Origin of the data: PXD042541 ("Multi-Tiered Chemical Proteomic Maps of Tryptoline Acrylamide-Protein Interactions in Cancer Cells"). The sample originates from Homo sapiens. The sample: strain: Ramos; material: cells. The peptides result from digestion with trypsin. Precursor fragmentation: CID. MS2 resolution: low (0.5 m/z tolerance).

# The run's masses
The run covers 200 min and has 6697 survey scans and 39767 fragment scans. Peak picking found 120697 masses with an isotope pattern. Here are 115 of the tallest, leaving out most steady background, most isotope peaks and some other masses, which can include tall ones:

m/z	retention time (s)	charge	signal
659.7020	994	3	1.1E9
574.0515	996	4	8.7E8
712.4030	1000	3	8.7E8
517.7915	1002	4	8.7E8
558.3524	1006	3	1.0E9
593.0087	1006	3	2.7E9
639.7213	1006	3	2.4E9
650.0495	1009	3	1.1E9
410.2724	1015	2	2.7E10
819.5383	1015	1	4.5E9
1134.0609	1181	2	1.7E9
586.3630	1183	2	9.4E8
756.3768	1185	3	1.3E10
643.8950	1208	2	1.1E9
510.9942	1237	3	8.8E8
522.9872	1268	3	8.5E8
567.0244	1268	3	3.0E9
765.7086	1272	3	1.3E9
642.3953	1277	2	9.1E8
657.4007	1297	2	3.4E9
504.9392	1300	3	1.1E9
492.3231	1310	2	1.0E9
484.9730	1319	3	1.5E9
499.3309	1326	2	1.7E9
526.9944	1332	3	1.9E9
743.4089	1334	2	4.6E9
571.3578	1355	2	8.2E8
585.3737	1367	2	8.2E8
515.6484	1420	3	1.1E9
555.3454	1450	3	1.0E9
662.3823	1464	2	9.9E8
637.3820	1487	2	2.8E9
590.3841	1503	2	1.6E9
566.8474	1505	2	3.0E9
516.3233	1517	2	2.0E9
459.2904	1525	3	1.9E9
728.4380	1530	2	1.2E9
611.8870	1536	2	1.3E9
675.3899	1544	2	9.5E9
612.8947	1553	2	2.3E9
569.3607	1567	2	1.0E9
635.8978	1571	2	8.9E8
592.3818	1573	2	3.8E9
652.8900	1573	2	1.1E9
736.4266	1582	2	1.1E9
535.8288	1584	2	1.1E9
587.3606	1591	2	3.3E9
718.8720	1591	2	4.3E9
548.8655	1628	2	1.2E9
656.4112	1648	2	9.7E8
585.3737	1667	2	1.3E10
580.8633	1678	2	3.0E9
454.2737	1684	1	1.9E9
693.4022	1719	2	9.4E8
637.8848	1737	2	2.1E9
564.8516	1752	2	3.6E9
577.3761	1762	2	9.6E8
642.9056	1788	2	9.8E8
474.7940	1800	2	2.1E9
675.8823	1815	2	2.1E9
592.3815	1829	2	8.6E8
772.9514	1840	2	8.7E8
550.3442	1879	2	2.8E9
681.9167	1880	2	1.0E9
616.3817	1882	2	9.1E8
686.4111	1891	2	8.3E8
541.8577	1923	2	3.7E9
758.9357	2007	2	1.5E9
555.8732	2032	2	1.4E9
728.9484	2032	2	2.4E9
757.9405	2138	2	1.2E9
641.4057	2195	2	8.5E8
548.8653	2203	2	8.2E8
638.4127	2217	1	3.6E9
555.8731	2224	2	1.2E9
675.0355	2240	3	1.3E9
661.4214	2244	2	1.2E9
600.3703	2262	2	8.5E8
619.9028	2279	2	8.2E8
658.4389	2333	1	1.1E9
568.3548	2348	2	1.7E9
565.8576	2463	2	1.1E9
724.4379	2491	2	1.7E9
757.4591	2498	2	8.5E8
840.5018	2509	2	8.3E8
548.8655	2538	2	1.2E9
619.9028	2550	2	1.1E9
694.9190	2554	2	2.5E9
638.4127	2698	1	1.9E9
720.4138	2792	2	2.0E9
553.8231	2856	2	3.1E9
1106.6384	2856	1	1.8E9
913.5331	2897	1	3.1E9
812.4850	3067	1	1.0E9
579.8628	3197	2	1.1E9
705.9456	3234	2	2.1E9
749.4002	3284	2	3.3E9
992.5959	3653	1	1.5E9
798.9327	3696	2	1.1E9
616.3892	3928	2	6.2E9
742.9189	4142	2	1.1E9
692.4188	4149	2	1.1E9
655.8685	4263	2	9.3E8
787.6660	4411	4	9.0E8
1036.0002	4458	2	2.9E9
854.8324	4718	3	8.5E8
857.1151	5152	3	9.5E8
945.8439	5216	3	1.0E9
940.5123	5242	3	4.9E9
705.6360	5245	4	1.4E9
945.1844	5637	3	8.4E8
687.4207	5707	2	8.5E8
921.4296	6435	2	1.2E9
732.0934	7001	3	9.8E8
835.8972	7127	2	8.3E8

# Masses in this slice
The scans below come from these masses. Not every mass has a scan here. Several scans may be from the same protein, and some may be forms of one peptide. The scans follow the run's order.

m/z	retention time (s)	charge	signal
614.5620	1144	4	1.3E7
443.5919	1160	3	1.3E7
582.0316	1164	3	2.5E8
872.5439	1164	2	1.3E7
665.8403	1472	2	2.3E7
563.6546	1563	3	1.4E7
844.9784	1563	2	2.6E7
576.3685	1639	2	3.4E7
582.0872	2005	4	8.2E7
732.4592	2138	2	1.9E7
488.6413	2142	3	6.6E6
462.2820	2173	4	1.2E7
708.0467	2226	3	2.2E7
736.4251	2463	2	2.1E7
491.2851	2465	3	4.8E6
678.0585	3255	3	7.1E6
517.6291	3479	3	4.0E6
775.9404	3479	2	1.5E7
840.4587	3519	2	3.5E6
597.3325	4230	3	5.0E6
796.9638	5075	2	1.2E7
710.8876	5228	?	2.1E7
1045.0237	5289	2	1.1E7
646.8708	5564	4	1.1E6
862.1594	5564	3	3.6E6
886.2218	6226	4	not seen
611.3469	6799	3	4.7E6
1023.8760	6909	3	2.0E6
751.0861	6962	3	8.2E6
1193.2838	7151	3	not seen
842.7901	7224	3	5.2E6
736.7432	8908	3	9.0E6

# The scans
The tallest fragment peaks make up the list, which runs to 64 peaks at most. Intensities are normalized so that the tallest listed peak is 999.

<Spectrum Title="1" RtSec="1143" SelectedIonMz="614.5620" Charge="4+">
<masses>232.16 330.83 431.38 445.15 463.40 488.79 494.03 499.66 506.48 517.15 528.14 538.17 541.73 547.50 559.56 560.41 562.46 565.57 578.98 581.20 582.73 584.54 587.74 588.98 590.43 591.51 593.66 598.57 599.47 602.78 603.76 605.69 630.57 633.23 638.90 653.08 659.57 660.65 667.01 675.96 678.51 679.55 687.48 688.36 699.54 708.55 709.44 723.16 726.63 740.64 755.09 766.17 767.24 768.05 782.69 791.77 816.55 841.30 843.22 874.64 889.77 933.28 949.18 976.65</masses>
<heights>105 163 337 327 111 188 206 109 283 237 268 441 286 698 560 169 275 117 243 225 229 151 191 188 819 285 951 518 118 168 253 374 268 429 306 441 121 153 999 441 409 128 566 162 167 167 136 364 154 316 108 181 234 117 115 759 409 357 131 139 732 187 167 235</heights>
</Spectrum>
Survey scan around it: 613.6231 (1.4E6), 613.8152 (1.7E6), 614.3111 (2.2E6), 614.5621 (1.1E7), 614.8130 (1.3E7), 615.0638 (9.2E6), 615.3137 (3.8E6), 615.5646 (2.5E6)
Fragment matches:
y4 431.38
b10^3 445.15
b2 463.40
b7^2 506.48
b12^3 547.50
y5 559.56
y5 iso1 560.41
y10^2 562.46
b13^3 590.43
y16^3 593.66
b9^2 598.57
y6 630.57
b15^3 633.23
b10^2 667.01
b16^3 675.96
b4 678.51
b4 iso1 679.55
y7 687.48
y7 iso1 688.36
y13^2 723.16
b11^2 740.64
y14^2 791.77
y8 816.55
y15^2 841.30
b6 874.64
y16^2 889.77
y17^2 933.28
b15^2 949.18
y9 976.65
Candidate sequences:
* [TMTpro]-GTQSPVHALHFC[Carbamidomethyl]EGAQAQGR	99%
Source protein: Guanine nucleotide-binding protein subunit beta-like protein 1 (GNB1L, Q9BYB4)

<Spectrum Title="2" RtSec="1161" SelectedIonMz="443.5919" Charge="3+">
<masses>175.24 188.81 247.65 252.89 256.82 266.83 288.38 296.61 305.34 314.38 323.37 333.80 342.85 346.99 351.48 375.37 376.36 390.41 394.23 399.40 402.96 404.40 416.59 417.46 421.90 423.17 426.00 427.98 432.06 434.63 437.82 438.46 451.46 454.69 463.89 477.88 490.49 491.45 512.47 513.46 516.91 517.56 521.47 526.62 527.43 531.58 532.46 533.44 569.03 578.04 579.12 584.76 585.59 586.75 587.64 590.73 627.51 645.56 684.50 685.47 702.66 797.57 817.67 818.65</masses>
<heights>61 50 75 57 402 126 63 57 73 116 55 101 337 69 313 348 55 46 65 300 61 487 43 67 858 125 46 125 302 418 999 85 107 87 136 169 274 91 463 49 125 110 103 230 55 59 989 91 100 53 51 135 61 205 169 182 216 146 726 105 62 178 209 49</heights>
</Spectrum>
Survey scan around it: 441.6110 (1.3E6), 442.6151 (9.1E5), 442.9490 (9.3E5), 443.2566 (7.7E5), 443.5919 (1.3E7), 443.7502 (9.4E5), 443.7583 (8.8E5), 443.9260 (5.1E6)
Fragment matches:
y1 175.24
y4^2 256.82
y7^3 or b2^2 266.83
y2 288.38
y5^2 314.38
y6-H2O^2 333.80
y6^2 342.85
y3 375.37
y7^2 399.40
b1 404.40
precursor-H2O^3 437.82
b6^2 477.88
y4 512.47
y4 iso1 513.46
b7^2 521.47
b2 532.46
b2 iso1 533.44
b8-H2O^2 569.03
b8^2 578.04
y5 or b3-H2O 627.51
b3 645.56
y6 684.50
y6 iso1 685.47
b4 702.66
y7 797.57
b5 817.67
b5 iso1 818.65
Candidate sequences:
* [TMTpro]-VQIGDHSLR	99%
Source protein: Microtubule cross-linking factor 1 (MTCL1, Q9Y4B5)

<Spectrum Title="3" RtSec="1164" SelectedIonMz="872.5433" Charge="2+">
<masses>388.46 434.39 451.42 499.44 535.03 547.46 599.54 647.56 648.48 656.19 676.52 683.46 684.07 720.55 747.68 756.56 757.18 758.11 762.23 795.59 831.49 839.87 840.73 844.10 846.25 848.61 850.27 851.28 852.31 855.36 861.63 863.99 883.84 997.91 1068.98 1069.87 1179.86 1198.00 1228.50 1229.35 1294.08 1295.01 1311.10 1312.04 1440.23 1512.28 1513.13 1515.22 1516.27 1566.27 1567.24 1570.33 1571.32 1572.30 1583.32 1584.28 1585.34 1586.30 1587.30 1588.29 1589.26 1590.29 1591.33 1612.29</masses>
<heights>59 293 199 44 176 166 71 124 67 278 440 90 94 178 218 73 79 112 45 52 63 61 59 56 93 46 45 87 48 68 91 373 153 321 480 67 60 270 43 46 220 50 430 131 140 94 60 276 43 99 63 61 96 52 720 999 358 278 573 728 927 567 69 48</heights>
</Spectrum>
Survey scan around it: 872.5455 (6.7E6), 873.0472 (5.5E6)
Fragment matches:
b1 434.39
y1 451.42
y4^2 535.03
b2 547.46
y5^2 599.54
y6^2 656.19
b3 676.52
b4 747.68
b5 861.63
precursor-H2O^2 863.99
y2 883.84
y3 997.91
y4 1068.98
y4 iso1 1069.87
y5-H2O 1179.86
y5 1198.00
b6 1294.08
b6 iso1 1295.01
y6 1311.10
y6 iso1 1312.04
Candidate sequences:
* [TMTpro]-ELEANK[TMTpro]K[TMTpro]	98%
Source protein: Golgi-associated PDZ and coiled-coil motif-containing protein (GOPC, Q9HD26)

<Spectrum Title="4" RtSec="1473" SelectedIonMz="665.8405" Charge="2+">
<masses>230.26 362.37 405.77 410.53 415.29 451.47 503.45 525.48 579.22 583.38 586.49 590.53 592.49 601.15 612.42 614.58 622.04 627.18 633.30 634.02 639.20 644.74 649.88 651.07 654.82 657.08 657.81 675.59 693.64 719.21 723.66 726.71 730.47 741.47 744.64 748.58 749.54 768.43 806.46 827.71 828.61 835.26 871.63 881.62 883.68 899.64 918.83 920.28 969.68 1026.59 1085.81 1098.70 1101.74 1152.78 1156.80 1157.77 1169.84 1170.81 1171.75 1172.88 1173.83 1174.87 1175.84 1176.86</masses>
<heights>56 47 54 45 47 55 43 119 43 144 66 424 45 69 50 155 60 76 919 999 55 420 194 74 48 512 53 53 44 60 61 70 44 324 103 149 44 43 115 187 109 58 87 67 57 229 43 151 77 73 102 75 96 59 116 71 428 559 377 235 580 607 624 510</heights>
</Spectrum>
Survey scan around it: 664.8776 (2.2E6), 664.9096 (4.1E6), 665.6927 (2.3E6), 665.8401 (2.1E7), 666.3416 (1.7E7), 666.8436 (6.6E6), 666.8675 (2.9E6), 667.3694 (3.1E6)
Fragment matches:
b1 362.37
y3-NH3 415.29
y4 503.45
b2 525.48
y5 590.53
b3 612.42
precursor-H2O^2 657.08
b4-H2O 723.66
b4 741.47
y7 806.46
a6 871.63
b6-H2O 881.62
b6 899.64
y8 969.68
b7 1085.81
b8 1156.80
b8 iso1 1157.77
Candidate sequences:
* [TMTpro]-GYSESAWAR	99%
Source protein: Microtubule cross-linking factor 1 (MTCL1, Q9Y4B5)

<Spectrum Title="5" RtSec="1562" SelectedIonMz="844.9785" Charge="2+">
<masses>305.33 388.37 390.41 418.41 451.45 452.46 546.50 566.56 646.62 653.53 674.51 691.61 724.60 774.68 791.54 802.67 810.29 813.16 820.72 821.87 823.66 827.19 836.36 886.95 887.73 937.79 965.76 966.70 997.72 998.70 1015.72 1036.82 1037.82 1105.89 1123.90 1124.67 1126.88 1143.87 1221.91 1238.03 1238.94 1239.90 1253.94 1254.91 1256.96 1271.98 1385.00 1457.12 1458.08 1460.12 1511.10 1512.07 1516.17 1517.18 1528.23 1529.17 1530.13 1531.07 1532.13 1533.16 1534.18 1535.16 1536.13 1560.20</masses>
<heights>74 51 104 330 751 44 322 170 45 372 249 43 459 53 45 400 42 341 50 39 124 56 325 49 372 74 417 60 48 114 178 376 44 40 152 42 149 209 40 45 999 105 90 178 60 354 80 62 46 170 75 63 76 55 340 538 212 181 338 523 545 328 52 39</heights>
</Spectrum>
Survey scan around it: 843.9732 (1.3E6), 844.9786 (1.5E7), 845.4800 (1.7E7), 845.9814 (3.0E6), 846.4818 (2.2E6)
Fragment matches:
a1 390.41
b1 418.41
y1 451.45
y1 iso1 452.46
b2 546.50
y2 566.56
a3 646.62
y3 653.53
b3 674.51
y4 724.60
a4 774.68
b4 802.67
precursor-H2O^2 836.36
y5 887.73
a5 937.79
b5 965.76
b5 iso1 966.70
y6-H2O 997.72
y6-NH3 998.70
y6 1015.72
b6 1036.82
b6 iso1 1037.82
b7-H2O 1105.89
b7 1123.90
y7-NH3 1126.88
y7 1143.87
b8-NH3 1221.91
b8 1238.94
b8 iso1 1239.90
y8-H2O 1253.94
y8-NH3 1254.91
y8 1271.98
Candidate sequences:
* [TMTpro]-LQQQYASDK[TMTpro]	99%
Source protein: Microtubule cross-linking factor 1 (MTCL1, Q9Y4B5)

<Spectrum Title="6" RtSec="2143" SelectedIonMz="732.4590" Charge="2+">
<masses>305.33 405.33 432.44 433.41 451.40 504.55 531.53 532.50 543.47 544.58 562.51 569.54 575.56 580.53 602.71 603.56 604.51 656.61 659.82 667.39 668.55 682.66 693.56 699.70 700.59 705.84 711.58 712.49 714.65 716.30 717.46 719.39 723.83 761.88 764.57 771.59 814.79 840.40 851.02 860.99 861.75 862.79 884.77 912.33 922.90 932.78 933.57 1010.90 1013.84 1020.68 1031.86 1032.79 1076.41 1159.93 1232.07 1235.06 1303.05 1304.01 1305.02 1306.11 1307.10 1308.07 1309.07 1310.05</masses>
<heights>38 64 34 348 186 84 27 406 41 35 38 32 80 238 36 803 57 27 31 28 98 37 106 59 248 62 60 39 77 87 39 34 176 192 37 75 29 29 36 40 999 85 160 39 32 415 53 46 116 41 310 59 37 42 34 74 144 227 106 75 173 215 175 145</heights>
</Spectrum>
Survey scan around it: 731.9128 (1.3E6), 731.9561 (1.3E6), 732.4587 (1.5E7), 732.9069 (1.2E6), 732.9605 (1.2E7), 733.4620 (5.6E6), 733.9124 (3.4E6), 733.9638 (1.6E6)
Fragment matches:
b1 433.41
y1 451.40
a2 504.55
b2 532.50
y2-H2O 562.51
a3 575.56
y2 580.53
b3 603.56
b3 iso1 604.51
b4-H2O 682.66
y3 693.56
b4 700.59
precursor-H2O^2 723.83
y4 764.57
b5 771.59
y5 861.75
y5 iso1 862.79
b6 884.77
y6 932.78
b7 or y7-H2O 1013.84
y7 1031.86
y7 iso1 1032.79
Candidate sequences:
* [TMTpro]-QVAPAIEK[TMTpro]	99%
Source protein: Microtubule cross-linking factor 1 (MTCL1, Q9Y4B5)

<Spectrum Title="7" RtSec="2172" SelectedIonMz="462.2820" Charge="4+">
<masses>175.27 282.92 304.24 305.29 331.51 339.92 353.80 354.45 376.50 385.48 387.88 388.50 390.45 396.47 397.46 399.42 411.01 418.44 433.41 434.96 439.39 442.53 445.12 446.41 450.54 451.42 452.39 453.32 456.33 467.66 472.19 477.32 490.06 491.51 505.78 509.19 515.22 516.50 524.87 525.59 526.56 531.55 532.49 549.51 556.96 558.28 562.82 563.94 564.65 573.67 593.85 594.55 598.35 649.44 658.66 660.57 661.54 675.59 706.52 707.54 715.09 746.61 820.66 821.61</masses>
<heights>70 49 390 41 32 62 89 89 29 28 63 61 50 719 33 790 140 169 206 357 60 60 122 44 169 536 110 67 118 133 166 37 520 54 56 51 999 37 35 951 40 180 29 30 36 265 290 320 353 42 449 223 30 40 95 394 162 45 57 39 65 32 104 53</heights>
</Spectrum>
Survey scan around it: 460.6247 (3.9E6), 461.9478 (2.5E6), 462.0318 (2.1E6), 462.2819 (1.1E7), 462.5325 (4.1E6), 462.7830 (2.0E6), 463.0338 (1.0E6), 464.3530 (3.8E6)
Fragment matches:
y1 175.27
y2 304.24
a1 390.45
y7^3 396.47
b4^2 399.42
b1 418.44
y3 or y4^2 433.41
b5^2 434.96
b7^3 472.19
y5^2 490.06
b6^2 491.51
b8^3 515.22
y6^2 525.59
b2 531.55
b2 iso1 532.49
b9^3 558.28
y7^2 593.85
y8^2 658.66
b3 660.57
b3 iso1 661.54
y9^2 715.09
Candidate sequences:
* [TMTpro]-LLEHALK[TMTpro]EER	99%
Source protein: Microtubule cross-linking factor 1 (MTCL1, Q9Y4B5)

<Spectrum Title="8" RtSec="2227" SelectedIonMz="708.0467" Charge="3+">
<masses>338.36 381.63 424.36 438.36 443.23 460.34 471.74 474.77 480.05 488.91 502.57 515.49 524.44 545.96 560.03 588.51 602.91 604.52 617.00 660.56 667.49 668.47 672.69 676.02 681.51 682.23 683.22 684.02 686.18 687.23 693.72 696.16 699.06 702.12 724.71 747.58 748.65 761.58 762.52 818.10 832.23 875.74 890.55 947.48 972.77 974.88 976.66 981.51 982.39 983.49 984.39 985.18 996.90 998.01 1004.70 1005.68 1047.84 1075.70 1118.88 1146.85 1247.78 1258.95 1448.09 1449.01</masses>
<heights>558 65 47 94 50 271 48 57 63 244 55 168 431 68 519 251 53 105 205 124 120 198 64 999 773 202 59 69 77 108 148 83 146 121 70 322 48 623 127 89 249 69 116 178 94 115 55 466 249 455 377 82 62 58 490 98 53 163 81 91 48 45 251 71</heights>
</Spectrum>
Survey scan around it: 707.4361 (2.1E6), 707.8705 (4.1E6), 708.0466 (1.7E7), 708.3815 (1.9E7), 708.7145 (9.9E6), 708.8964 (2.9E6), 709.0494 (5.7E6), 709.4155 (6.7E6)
Fragment matches:
b3^2 338.36
b5^2 438.36
y4 460.34
b6^2 488.91
b7^2 524.44
b8^2 560.03
b9^2 588.51
b10^2 617.00
y15^2 724.71
y7 761.58
b14^2 832.23
b5 875.74
y8 890.55
y9 947.48
b17^2 974.88
b6 976.66
y10 1004.70
y10 iso1 1005.68
b7 1047.84
y11 1075.70
b8 1118.88
y12 1146.85
y13 1247.78
y15 1448.09
y15 iso1 1449.01
Candidate sequences:
* [TMTpro]-RVDSITAAGGEGPFPTSR	99%
Source protein: Microtubule cross-linking factor 1 (MTCL1, Q9Y4B5)

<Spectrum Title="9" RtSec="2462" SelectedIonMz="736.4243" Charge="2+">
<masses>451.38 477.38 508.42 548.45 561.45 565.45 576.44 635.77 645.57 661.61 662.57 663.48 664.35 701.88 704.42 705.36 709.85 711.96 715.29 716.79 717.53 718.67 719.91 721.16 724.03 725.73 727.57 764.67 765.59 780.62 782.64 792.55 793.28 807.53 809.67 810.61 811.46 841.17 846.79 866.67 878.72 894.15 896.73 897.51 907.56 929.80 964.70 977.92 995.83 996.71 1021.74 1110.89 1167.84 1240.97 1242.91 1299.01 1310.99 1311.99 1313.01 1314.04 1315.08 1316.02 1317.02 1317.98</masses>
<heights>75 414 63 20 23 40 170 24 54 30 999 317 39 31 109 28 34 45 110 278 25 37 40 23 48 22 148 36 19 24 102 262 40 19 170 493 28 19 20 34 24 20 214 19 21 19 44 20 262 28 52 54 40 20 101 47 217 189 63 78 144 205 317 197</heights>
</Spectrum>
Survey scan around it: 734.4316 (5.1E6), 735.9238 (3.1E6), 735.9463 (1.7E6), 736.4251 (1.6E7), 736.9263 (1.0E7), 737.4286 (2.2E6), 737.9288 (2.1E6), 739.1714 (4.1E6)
Fragment matches:
y1 451.38
b2 477.38
y2 508.42
y3 565.45
b3 576.44
y4 662.57
precursor-H2O^2 727.57
a5 782.64
b5-H2O or y5-NH3 792.55
y5 809.67
b5 810.61
b5 iso1 811.46
y6-H2O 878.72
y6 896.73
b6 907.56
b7 964.70
y7 995.83
y7 iso1 996.71
b8 1021.74
Candidate sequences:
* [TMTpro]-GDVSFPGGK[TMTpro]	99%
Source protein: Mitochondrial coenzyme A diphosphatase NUDT8 (NUDT8, Q8WV74)

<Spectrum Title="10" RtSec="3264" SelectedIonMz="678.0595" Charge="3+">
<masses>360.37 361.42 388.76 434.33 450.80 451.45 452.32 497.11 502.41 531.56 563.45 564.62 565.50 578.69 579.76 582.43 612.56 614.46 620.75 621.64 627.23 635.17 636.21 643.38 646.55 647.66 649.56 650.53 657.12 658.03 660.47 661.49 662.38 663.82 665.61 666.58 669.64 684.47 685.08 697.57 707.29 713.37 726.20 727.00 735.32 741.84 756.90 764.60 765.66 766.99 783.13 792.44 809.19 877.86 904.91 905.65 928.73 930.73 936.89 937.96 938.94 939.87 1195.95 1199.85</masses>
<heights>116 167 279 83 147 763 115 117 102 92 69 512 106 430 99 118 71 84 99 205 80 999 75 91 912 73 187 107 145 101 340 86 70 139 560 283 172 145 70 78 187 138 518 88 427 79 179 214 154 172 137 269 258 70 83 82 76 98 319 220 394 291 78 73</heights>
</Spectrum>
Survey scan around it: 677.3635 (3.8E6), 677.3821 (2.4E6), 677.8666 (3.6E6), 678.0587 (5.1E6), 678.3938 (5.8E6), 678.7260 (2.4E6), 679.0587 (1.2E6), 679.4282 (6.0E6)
Fragment matches:
b4^2 388.76
y1-NH3 434.33
y1 451.45
y1 iso1 452.32
b6^2 497.11
y2 564.62
y2 iso1 565.50
b7^2 578.69
b8^2 635.17
y3 665.61
y3 iso1 666.58
b9^2 684.47
b10-H2O^2 726.20
b10^2 735.32
y4 764.60
y5 877.86
Candidate sequences:
* [TMTpro]-AREDSEYLVTLK[TMTpro]	99%
Source protein: Microtubule cross-linking factor 1 (MTCL1, Q9Y4B5)

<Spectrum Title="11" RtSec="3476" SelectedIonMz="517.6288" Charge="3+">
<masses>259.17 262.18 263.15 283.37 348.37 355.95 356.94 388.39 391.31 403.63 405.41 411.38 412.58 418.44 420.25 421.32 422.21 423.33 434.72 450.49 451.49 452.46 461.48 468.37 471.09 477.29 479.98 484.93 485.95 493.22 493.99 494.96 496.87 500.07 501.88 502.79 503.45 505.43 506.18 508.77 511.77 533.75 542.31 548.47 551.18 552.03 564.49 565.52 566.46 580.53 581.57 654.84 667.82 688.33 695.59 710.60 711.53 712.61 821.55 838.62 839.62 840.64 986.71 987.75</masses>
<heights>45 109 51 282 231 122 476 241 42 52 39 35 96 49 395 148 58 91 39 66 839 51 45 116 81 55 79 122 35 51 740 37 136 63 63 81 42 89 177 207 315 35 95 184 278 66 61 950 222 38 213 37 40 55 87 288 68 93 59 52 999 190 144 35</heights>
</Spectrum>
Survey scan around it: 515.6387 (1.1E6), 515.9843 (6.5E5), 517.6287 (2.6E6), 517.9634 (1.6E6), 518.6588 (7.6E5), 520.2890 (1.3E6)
Fragment matches:
y2^2 283.37
y3^2 356.94
b4-H2O^2 411.38
y4-H2O^2 412.58
b4^2 420.25
y1 451.49
y1 iso1 452.46
b1 468.37
b5-H2O^2 484.93
b5^2 493.99
precursor-H2O^3 511.77
y2-NH3 548.47
b6^2 551.18
y2 565.52
y2 iso1 566.46
b2 581.57
y3-NH3 695.59
b3 710.60
b3 iso1 711.53
y3 712.61
b4-H2O 821.55
b4 839.62
b4 iso1 840.64
b5 986.71
b5 iso1 987.75
Candidate sequences:
* [TMTpro]-YIEEFNK[TMTpro]	99%
Source protein: Microtubule cross-linking factor 1 (MTCL1, Q9Y4B5)

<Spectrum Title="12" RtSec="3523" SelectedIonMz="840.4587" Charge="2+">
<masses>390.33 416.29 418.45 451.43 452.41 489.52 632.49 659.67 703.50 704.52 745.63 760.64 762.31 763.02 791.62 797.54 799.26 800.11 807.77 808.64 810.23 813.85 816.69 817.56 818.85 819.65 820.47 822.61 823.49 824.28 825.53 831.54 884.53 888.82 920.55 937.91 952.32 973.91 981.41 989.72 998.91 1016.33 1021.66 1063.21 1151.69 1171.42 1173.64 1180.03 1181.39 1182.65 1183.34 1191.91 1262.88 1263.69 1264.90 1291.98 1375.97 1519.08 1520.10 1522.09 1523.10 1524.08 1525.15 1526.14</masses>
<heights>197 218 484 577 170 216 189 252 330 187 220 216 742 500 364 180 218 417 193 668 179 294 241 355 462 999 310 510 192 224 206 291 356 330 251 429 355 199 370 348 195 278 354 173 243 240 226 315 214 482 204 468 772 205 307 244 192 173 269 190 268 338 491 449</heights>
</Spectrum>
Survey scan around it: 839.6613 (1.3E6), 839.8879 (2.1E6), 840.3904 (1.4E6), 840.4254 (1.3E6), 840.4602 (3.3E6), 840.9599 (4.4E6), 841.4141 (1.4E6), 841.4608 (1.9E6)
Fragment matches:
a1 390.33
y4 416.29
b1 418.45
b2 489.52
b4 659.67
b5 or y8 760.64
precursor-H2O^2 831.54
y9 or b6 920.55
b7-H2O 989.72
y10 1021.66
y12 1191.91
y13 1262.88
y13 iso1 1263.69
b10 1264.90
Candidate sequences:
* [TMTpro]-LAGLTC[Carbamidomethyl]SGAEGLAR	60%
Source protein: Mitochondrial coenzyme A diphosphatase NUDT8 (NUDT8, Q8WV74), if the peptide is right

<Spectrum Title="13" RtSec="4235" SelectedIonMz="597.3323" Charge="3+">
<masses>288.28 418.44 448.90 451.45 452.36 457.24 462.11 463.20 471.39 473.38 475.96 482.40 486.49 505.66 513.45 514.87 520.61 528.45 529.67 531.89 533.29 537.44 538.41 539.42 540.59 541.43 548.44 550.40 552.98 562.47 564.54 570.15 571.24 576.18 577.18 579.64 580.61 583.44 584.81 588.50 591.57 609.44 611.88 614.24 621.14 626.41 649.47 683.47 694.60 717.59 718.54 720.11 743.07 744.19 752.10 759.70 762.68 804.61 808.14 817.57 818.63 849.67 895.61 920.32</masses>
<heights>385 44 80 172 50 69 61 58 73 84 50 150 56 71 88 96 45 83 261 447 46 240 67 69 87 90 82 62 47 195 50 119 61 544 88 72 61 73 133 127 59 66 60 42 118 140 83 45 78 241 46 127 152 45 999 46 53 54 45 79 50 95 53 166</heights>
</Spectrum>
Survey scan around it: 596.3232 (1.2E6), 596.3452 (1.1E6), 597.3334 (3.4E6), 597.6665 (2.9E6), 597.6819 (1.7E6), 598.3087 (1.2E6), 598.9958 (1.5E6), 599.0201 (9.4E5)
Fragment matches:
y2 288.28
b1 418.44
b6^2 471.39
b2-H2O 513.45
b7^2 514.87
y9^2 537.44
y4 550.40
b8-H2O^2 562.47
b9^2 621.14
y5 649.47
b10^2 694.60
b4 717.59
b4 iso1 718.54
b11-H2O^2 743.07
b11^2 752.10
b5 804.61
y7 849.67
Candidate sequences:
* [TMTpro]-LLADSHSLVM[Oxidation]DLR	99%
Source protein: Microtubule cross-linking factor 1 (MTCL1, Q9Y4B5)

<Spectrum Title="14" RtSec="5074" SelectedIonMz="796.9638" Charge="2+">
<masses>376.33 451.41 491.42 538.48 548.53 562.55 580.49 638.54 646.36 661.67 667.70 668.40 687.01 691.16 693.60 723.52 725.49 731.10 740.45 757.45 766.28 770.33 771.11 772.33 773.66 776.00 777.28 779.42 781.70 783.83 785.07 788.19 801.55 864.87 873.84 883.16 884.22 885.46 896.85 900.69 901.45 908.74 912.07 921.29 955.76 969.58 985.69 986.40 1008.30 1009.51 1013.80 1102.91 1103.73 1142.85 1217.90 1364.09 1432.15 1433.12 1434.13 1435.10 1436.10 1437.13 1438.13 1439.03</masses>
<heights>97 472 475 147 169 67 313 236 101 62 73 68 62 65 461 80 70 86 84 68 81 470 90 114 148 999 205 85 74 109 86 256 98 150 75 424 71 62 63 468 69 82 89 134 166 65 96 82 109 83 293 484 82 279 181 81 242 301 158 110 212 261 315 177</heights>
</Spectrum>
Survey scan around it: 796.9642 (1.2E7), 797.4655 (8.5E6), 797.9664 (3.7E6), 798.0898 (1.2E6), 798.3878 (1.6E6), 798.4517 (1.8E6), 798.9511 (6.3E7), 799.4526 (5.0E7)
Fragment matches:
b1 376.33
y1 451.41
b2 491.42
y2-H2O 562.55
y2 580.49
b3 638.54
y3 693.60
precursor-H2O^2 788.19
b4 801.55
b5 900.69
y5 955.76
b6 1013.80
y6 1102.91
y6 iso1 1103.73
b7 1142.85
y7 1217.90
Candidate sequences:
* [TMTpro]-ADFYVLEK[TMTpro]	99%
Source protein: Transcription elongation factor, mitochondrial (TEFM, Q96QE5)

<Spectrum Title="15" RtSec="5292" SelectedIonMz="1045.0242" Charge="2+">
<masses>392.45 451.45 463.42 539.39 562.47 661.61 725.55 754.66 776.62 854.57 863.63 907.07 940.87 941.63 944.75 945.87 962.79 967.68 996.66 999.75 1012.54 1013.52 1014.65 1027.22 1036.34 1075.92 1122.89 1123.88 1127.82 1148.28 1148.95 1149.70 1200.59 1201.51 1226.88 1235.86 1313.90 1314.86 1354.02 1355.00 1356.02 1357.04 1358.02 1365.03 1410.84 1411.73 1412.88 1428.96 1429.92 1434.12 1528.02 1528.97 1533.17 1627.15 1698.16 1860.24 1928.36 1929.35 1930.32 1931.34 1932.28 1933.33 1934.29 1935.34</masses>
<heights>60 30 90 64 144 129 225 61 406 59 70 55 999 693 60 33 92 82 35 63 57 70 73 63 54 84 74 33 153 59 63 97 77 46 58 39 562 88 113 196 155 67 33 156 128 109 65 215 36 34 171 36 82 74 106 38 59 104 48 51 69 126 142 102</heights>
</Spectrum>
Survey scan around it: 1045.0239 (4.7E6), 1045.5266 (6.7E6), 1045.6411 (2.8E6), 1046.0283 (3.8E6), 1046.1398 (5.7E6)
Fragment matches:
b1 392.45
b2 463.42
y4 539.39
b3 562.47
b4 661.61
y6 725.55
b5 776.62
y7 854.57
b6 863.63
b7-H2O 944.75
b7-H2O iso1 945.87
b7 962.79
y8 967.68
precursor-H2O^2 1036.34
b8 1122.89
b8 iso1 1123.88
y9 1127.82
y10 1226.88
b9 1235.86
y11 1313.90
y11 iso1 1314.86
b10 1365.03
y12-H2O 1410.84
y12-H2O iso1 1411.73
y12 1428.96
y12 iso1 1429.92
b11-H2O 1434.12
y13 1528.02
y13 iso1 1528.97
b12-H2O 1533.17
y14 1627.15
y15 1698.16
Candidate sequences:
* [TMTpro]-SAVVDSVC[Carbamidomethyl]LESVGFC[Carbamidomethyl]R	99%
Source protein: Guanine nucleotide-binding protein subunit beta-like protein 1 (GNB1L, Q9BYB4)

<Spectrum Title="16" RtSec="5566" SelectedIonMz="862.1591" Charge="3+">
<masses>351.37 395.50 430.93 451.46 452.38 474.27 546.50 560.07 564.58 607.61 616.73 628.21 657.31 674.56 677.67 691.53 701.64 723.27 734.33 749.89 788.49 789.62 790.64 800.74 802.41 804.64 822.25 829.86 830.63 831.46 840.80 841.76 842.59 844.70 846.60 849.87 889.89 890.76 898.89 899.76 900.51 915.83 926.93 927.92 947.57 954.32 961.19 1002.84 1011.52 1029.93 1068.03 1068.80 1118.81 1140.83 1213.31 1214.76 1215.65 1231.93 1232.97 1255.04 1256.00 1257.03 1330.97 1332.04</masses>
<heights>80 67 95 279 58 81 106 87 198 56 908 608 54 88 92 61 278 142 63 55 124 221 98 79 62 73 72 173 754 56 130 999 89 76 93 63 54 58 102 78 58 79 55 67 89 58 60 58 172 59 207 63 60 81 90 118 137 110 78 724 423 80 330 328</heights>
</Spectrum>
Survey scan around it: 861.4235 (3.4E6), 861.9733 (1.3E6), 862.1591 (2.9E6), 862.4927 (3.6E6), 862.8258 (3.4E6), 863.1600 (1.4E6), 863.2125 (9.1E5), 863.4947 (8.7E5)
Fragment matches:
y3^2 351.37
b6^2 430.93
y1 451.46
y1 iso1 452.38
b3 546.50
b9^2 560.07
y2 564.58
b10-H2O^2 607.61
b10^2 616.73
y8^2 628.21
b4 674.56
y9^2 677.67
y3 701.64
y10^2 734.33
b5 789.62
b5 iso1 790.64
y4 800.74
y14^2 898.89
y5 915.83
b7 947.57
b17^2 or y16-H2O^2 1011.52
b18^2 or y17-H2O^2 1068.03
b9 1118.81
y7-NH3 1140.83
b10-NH3 1214.76
b10 1231.93
b10 iso1 1232.97
y8 1255.04
y8 iso1 1256.00
b11 1330.97
b11 iso1 1332.04
Candidate sequences:
* [TMTpro]-AGLQDASGNLVPLEDVHIK[TMTpro]	99%
Source protein: Protein mono-ADP-ribosyltransferase PARP4 (PARP4, Q9UKK3)

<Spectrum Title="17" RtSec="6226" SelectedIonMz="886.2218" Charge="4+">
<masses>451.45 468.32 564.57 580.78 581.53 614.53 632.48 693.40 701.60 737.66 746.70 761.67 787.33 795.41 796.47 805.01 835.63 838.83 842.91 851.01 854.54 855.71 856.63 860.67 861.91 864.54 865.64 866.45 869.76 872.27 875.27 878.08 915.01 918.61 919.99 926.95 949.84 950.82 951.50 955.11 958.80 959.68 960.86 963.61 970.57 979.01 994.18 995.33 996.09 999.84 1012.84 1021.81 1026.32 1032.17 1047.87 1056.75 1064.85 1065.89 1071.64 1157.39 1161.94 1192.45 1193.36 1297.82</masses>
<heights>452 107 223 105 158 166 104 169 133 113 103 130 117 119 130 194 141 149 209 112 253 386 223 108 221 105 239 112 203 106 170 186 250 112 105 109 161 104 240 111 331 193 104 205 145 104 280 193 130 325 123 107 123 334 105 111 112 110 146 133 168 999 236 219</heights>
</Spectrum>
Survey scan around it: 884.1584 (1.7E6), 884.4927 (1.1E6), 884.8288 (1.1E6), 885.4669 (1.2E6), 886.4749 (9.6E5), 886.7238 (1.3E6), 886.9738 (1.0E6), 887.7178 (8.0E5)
Fragment matches:
y1 451.45
y2 564.57
b2 581.53
y3 693.40
y12^2 737.66
y20^2 1071.64
Candidate sequences:
* [TMTpro]-FEPPREPGWLGEGASPGAGGGAPLQEELK[TMTpro]	90%
Source protein: Microtubule cross-linking factor 1 (MTCL1, Q9Y4B5)

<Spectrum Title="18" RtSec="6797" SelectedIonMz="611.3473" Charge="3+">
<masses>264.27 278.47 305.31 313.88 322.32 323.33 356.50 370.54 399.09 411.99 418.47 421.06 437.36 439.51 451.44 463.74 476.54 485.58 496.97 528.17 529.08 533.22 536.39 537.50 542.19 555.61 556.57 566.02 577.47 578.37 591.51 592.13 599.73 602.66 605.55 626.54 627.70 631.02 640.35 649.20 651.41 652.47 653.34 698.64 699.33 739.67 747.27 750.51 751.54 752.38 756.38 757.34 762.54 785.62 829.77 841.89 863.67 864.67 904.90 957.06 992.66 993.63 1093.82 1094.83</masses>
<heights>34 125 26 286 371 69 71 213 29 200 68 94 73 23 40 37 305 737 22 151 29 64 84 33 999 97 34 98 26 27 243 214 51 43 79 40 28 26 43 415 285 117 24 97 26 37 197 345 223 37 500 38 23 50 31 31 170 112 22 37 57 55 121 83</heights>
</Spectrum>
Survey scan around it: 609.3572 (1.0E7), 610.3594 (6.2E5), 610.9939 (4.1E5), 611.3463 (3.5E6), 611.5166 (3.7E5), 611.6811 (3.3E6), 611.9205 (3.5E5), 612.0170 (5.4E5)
Fragment matches:
b2^2 278.47
y2-NH3 305.31
b3^2 313.88
y2 322.32
b4^2 370.54
b1 418.47
b5^2 421.06
y3 437.36
b6-H2O^2 476.54
b6^2 485.58
y8^2 496.97
y4 536.39
b7^2 542.19
b2 555.61
b2 iso1 556.57
b8^2 591.51
b3 626.54
b9^2 649.20
y5 651.41
y5 iso1 652.47
b10^2 698.64
b4 739.67
b11-H2O^2 747.27
y6 750.51
b11^2 756.38
b12^2 829.77
y7 863.67
y7 iso1 864.67
y8 992.66
y9 1093.82
y9 iso1 1094.83
Candidate sequences:
* [TMTpro]-LHALTELVDVDFR	99%
Source protein: Centrosomal protein of 72 kDa (CEP72, Q9P209)

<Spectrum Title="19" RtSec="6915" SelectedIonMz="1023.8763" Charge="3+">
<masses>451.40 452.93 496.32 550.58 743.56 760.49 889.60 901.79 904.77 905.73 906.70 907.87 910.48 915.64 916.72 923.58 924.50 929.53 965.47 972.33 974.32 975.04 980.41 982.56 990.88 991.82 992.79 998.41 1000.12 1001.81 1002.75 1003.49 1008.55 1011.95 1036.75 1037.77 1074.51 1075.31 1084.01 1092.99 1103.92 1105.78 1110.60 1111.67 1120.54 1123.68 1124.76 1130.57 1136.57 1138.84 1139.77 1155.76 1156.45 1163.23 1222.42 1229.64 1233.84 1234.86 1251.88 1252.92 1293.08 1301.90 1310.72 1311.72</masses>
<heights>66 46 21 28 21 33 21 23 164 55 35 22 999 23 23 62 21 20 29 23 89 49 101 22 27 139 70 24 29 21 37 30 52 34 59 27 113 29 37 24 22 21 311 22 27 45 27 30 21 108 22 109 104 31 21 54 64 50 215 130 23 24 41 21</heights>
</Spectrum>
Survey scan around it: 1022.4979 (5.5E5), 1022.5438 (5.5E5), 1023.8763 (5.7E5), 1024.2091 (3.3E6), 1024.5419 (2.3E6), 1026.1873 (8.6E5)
Fragment matches:
y2 550.58
b6-NH3 743.56
b6 760.49
b16^2 889.60
y6 904.77
y6 iso1 905.73
y16^2 910.48
b7 923.58
b7 iso1 924.50
y17^2 974.32
y7 991.82
y7 iso1 992.79
b8 1036.75
b8 iso1 1037.77
y19^2 1074.51
b9-H2O 1105.78
b9 1123.68
b9 iso1 1124.76
y20^2 1155.76
b10-H2O 1233.84
b10 or b24-H2O^2 1251.88
y10 1293.08
Candidate sequences:
* NEQQLFYISQPGSSVVTSLSPGEAVK[TMTpro]	90%
Source protein: Double-strand break repair protein MRE11 (MRE11, P49959)

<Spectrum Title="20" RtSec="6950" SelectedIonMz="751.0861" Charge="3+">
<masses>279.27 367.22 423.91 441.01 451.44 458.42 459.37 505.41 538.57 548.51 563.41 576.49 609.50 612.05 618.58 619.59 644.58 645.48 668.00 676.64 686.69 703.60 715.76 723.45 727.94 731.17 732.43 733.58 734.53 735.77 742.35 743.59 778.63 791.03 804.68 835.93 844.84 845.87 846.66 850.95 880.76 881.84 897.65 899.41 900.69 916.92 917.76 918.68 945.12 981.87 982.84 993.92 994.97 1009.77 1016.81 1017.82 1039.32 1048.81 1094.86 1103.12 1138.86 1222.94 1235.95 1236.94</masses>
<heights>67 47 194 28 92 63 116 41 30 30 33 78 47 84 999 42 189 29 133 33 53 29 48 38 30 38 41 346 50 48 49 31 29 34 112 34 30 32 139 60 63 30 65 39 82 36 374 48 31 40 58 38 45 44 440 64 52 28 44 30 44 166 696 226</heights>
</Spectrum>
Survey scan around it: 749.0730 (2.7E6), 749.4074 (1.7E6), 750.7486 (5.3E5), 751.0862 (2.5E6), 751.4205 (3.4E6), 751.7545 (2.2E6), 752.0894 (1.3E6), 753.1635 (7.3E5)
Fragment matches:
b5^2 423.91
y4 458.42
b6^2 459.37
y8^2 505.41
b2 563.41
y10^2 618.58
y5 644.58
y5 iso1 645.48
y11^2 668.00
b3 676.64
b10^2 686.69
y12^2 703.60
b4 733.58
b4 iso1 734.53
b12^2 804.68
b5 846.66
y7 880.76
y7 iso1 881.84
b13^2 897.65
y16-H2O^2 or b6-NH3 900.69
b6 917.76
b6 iso1 918.68
b15^2 982.84
y8 1009.77
b7 1016.81
b7 iso1 1017.82
b16^2 1039.32
y9 1138.86
y10 1235.95
y10 iso1 1236.94
Candidate sequences:
* [TMTpro]-EELGLAVPEEHVWGLLR	99%
Source protein: Mitochondrial coenzyme A diphosphatase NUDT8 (NUDT8, Q8WV74)

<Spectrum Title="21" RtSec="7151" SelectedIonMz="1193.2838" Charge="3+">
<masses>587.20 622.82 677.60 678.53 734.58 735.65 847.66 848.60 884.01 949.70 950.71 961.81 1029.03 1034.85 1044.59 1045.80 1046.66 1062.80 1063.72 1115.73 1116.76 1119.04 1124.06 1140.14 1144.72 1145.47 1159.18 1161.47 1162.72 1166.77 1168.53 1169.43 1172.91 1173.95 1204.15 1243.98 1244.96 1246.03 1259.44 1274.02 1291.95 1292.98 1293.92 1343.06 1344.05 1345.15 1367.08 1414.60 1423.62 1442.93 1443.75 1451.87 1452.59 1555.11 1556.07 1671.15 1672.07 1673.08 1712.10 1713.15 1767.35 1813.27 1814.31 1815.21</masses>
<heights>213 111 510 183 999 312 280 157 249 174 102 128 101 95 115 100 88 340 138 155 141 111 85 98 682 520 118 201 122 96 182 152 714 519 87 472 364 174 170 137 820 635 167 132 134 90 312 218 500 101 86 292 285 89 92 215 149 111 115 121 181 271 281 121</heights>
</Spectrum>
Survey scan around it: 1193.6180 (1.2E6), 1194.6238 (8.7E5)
Fragment matches:
y9^2 622.82
y3 677.60
y3 iso1 678.53
y4 734.58
y4 iso1 735.65
y5 847.66
y5 iso1 848.60
b6 949.70
b6 iso1 950.71
b7 1062.80
b7 iso1 1063.72
b17^2 1168.53
y8 1172.91
y8 iso1 1173.95
y9 1243.98
y9 iso1 1244.96
b9 1291.95
b9 iso1 1292.98
y10 1343.06
y10 iso1 1344.05
b12 1712.10
b12 iso1 1713.15
b13 1813.27
b13 iso1 1814.31
Candidate sequences:
* [TMTpro]-ETTQNALQTPC[Carbamidomethyl]YTPYYVAPEVLGPEK[TMTpro]	90%
Source protein: MAP kinase-activated protein kinase 3 (MAPKAPK3, Q16644)

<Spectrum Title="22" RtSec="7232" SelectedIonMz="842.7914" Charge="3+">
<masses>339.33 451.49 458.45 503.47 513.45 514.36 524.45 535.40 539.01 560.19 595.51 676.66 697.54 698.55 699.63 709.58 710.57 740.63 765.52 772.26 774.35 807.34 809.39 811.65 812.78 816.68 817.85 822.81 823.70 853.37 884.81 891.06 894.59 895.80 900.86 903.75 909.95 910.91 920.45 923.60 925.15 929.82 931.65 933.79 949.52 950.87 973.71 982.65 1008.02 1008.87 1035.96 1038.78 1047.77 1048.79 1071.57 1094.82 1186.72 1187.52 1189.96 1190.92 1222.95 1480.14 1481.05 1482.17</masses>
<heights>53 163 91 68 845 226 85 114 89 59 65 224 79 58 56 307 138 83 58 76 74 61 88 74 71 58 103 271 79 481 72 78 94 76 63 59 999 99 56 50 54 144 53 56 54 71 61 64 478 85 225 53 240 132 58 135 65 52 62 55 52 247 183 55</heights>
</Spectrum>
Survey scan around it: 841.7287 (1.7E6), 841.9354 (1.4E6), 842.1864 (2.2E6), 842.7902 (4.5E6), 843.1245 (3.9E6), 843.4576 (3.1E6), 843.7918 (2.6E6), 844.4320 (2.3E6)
Fragment matches:
y5 513.45
y5 iso1 514.36
y11^2 524.45
y6-NH3 595.51
b9^2 676.66
y7 709.58
y7 iso1 710.57
b10^2 740.63
b4 765.52
b12^2 817.85
y8 822.81
y8 iso1 823.70
b13^2 853.37
b5 894.59
b14^2 909.95
y10 950.87
b16^2 1008.02
y11 1047.77
y11 iso1 1048.79
b7 1094.82
b8 1222.95
b10 1480.14
b10 iso1 1481.05
Candidate sequences:
* [TMTpro]-AELFESLQEQPGALPVPGPSR	90%
Source protein: DENN domain-containing protein 4B (DENND4B, O75064)

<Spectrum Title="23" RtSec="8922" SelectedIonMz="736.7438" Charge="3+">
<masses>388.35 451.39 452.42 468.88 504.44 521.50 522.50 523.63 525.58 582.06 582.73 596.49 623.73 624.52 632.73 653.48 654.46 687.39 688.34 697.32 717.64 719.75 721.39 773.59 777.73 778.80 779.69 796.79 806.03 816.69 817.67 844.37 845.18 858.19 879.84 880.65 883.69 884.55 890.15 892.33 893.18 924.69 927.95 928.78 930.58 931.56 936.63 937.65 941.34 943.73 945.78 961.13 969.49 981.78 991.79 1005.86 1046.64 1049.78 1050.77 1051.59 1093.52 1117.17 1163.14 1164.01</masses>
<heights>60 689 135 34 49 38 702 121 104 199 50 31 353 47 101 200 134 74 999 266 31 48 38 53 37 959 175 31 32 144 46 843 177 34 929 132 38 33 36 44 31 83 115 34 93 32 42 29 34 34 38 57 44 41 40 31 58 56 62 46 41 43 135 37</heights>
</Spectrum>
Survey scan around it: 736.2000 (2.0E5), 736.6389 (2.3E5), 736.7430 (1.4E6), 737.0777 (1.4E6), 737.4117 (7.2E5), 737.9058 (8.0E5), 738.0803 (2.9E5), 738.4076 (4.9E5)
Fragment matches:
y1 451.39
y1 iso1 452.42
y2-H2O 504.44
y2 522.50
y2 iso1 523.63
b6^2 525.58
b7^2 582.06
b8-H2O^2 623.73
b8^2 632.73
y3 653.48
b9-H2O^2 688.34
b9^2 697.32
b4 773.59
b10^2 778.80
y4 816.69
y4 iso1 817.67
b11^2 844.37
b12^2 879.84
b5 936.63
b5 iso1 937.65
y6 1046.64
b6 1049.78
Candidate sequences:
* [TMTpro]-EEPIYIITEYMAK[TMTpro]	99%
Source protein: Tyrosine-protein kinase Lyn (LYN, P07948)

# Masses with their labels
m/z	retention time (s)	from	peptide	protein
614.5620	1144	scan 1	[TMTpro]-GTQSPVHALHFC[Carbamidomethyl]EGAQAQGR	GNB1L
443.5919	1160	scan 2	[TMTpro]-VQIGDHSLR	MTCL1
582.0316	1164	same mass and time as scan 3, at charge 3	[TMTpro]-ELEANK[TMTpro]K[TMTpro]	GOPC
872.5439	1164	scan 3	[TMTpro]-ELEANK[TMTpro]K[TMTpro]	GOPC
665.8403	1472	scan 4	[TMTpro]-GYSESAWAR	MTCL1
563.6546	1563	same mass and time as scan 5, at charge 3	[TMTpro]-LQQQYASDK[TMTpro]	MTCL1
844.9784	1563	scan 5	[TMTpro]-LQQQYASDK[TMTpro]	MTCL1
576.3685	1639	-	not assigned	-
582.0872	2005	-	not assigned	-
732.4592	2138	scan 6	[TMTpro]-QVAPAIEK[TMTpro]	MTCL1
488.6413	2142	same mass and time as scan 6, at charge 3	[TMTpro]-QVAPAIEK[TMTpro]	MTCL1
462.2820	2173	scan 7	[TMTpro]-LLEHALK[TMTpro]EER	MTCL1
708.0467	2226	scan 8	[TMTpro]-RVDSITAAGGEGPFPTSR	MTCL1
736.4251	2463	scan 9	[TMTpro]-GDVSFPGGK[TMTpro]	NUDT8
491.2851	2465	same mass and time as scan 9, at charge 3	[TMTpro]-GDVSFPGGK[TMTpro]	NUDT8
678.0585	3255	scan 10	[TMTpro]-AREDSEYLVTLK[TMTpro]	MTCL1
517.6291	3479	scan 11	[TMTpro]-YIEEFNK[TMTpro]	MTCL1
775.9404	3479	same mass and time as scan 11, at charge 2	[TMTpro]-YIEEFNK[TMTpro]	MTCL1
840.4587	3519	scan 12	[TMTpro]-LAGLTC[Carbamidomethyl]SGAEGLAR (uncertain)	NUDT8, if the peptide is right
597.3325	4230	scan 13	[TMTpro]-LLADSHSLVM[Oxidation]DLR	MTCL1
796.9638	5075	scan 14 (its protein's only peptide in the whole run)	[TMTpro]-ADFYVLEK[TMTpro]	TEFM (rests on one peptide)
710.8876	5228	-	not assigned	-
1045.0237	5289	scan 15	[TMTpro]-SAVVDSVC[Carbamidomethyl]LESVGFC[Carbamidomethyl]R	GNB1L
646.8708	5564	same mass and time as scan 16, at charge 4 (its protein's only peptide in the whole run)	[TMTpro]-AGLQDASGNLVPLEDVHIK[TMTpro]	PARP4 (rests on one peptide)
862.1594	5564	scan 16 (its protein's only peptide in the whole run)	[TMTpro]-AGLQDASGNLVPLEDVHIK[TMTpro]	PARP4 (rests on one peptide)
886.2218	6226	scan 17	[TMTpro]-FEPPREPGWLGEGASPGAGGGAPLQEELK[TMTpro]	MTCL1
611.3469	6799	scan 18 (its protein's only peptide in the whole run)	[TMTpro]-LHALTELVDVDFR	CEP72 (rests on one peptide)
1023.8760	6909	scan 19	NEQQLFYISQPGSSVVTSLSPGEAVK[TMTpro]	MRE11
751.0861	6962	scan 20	[TMTpro]-EELGLAVPEEHVWGLLR	NUDT8
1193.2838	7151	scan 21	[TMTpro]-ETTQNALQTPC[Carbamidomethyl]YTPYYVAPEVLGPEK[TMTpro]	MAPKAPK3
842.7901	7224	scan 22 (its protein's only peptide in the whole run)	[TMTpro]-AELFESLQEQPGALPVPGPSR	DENND4B (rests on one peptide)
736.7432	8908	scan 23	[TMTpro]-EEPIYIITEYMAK[TMTpro]	LYN

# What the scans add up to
- Scans 1 and 15: 2 peptides of Guanine nucleotide-binding protein subunit beta-like protein 1 (GNB1L, Q9BYB4). These scans cover residues 18-37 and 102-117 of its 327 residues.
- Scans 2, 4, 5, 6, 7, 8, 10, 11, 13 and 17: 10 peptides of Microtubule cross-linking factor 1 (MTCL1, Q9Y4B5). These scans cover residues 671-699, 807-818, 1111-1119, 1163-1171, 1219-1231, 1427-1433, 1520-1537, 1688-1695, 1737-1745 and 1857-1866 of its 1905 residues.
- Scans 9 and 20: 2 peptides of Mitochondrial coenzyme A diphosphatase NUDT8 (NUDT8, Q8WV74). These scans cover residues 62-70 and 88-104 of its 236 residues. Scan 12 may belong here too.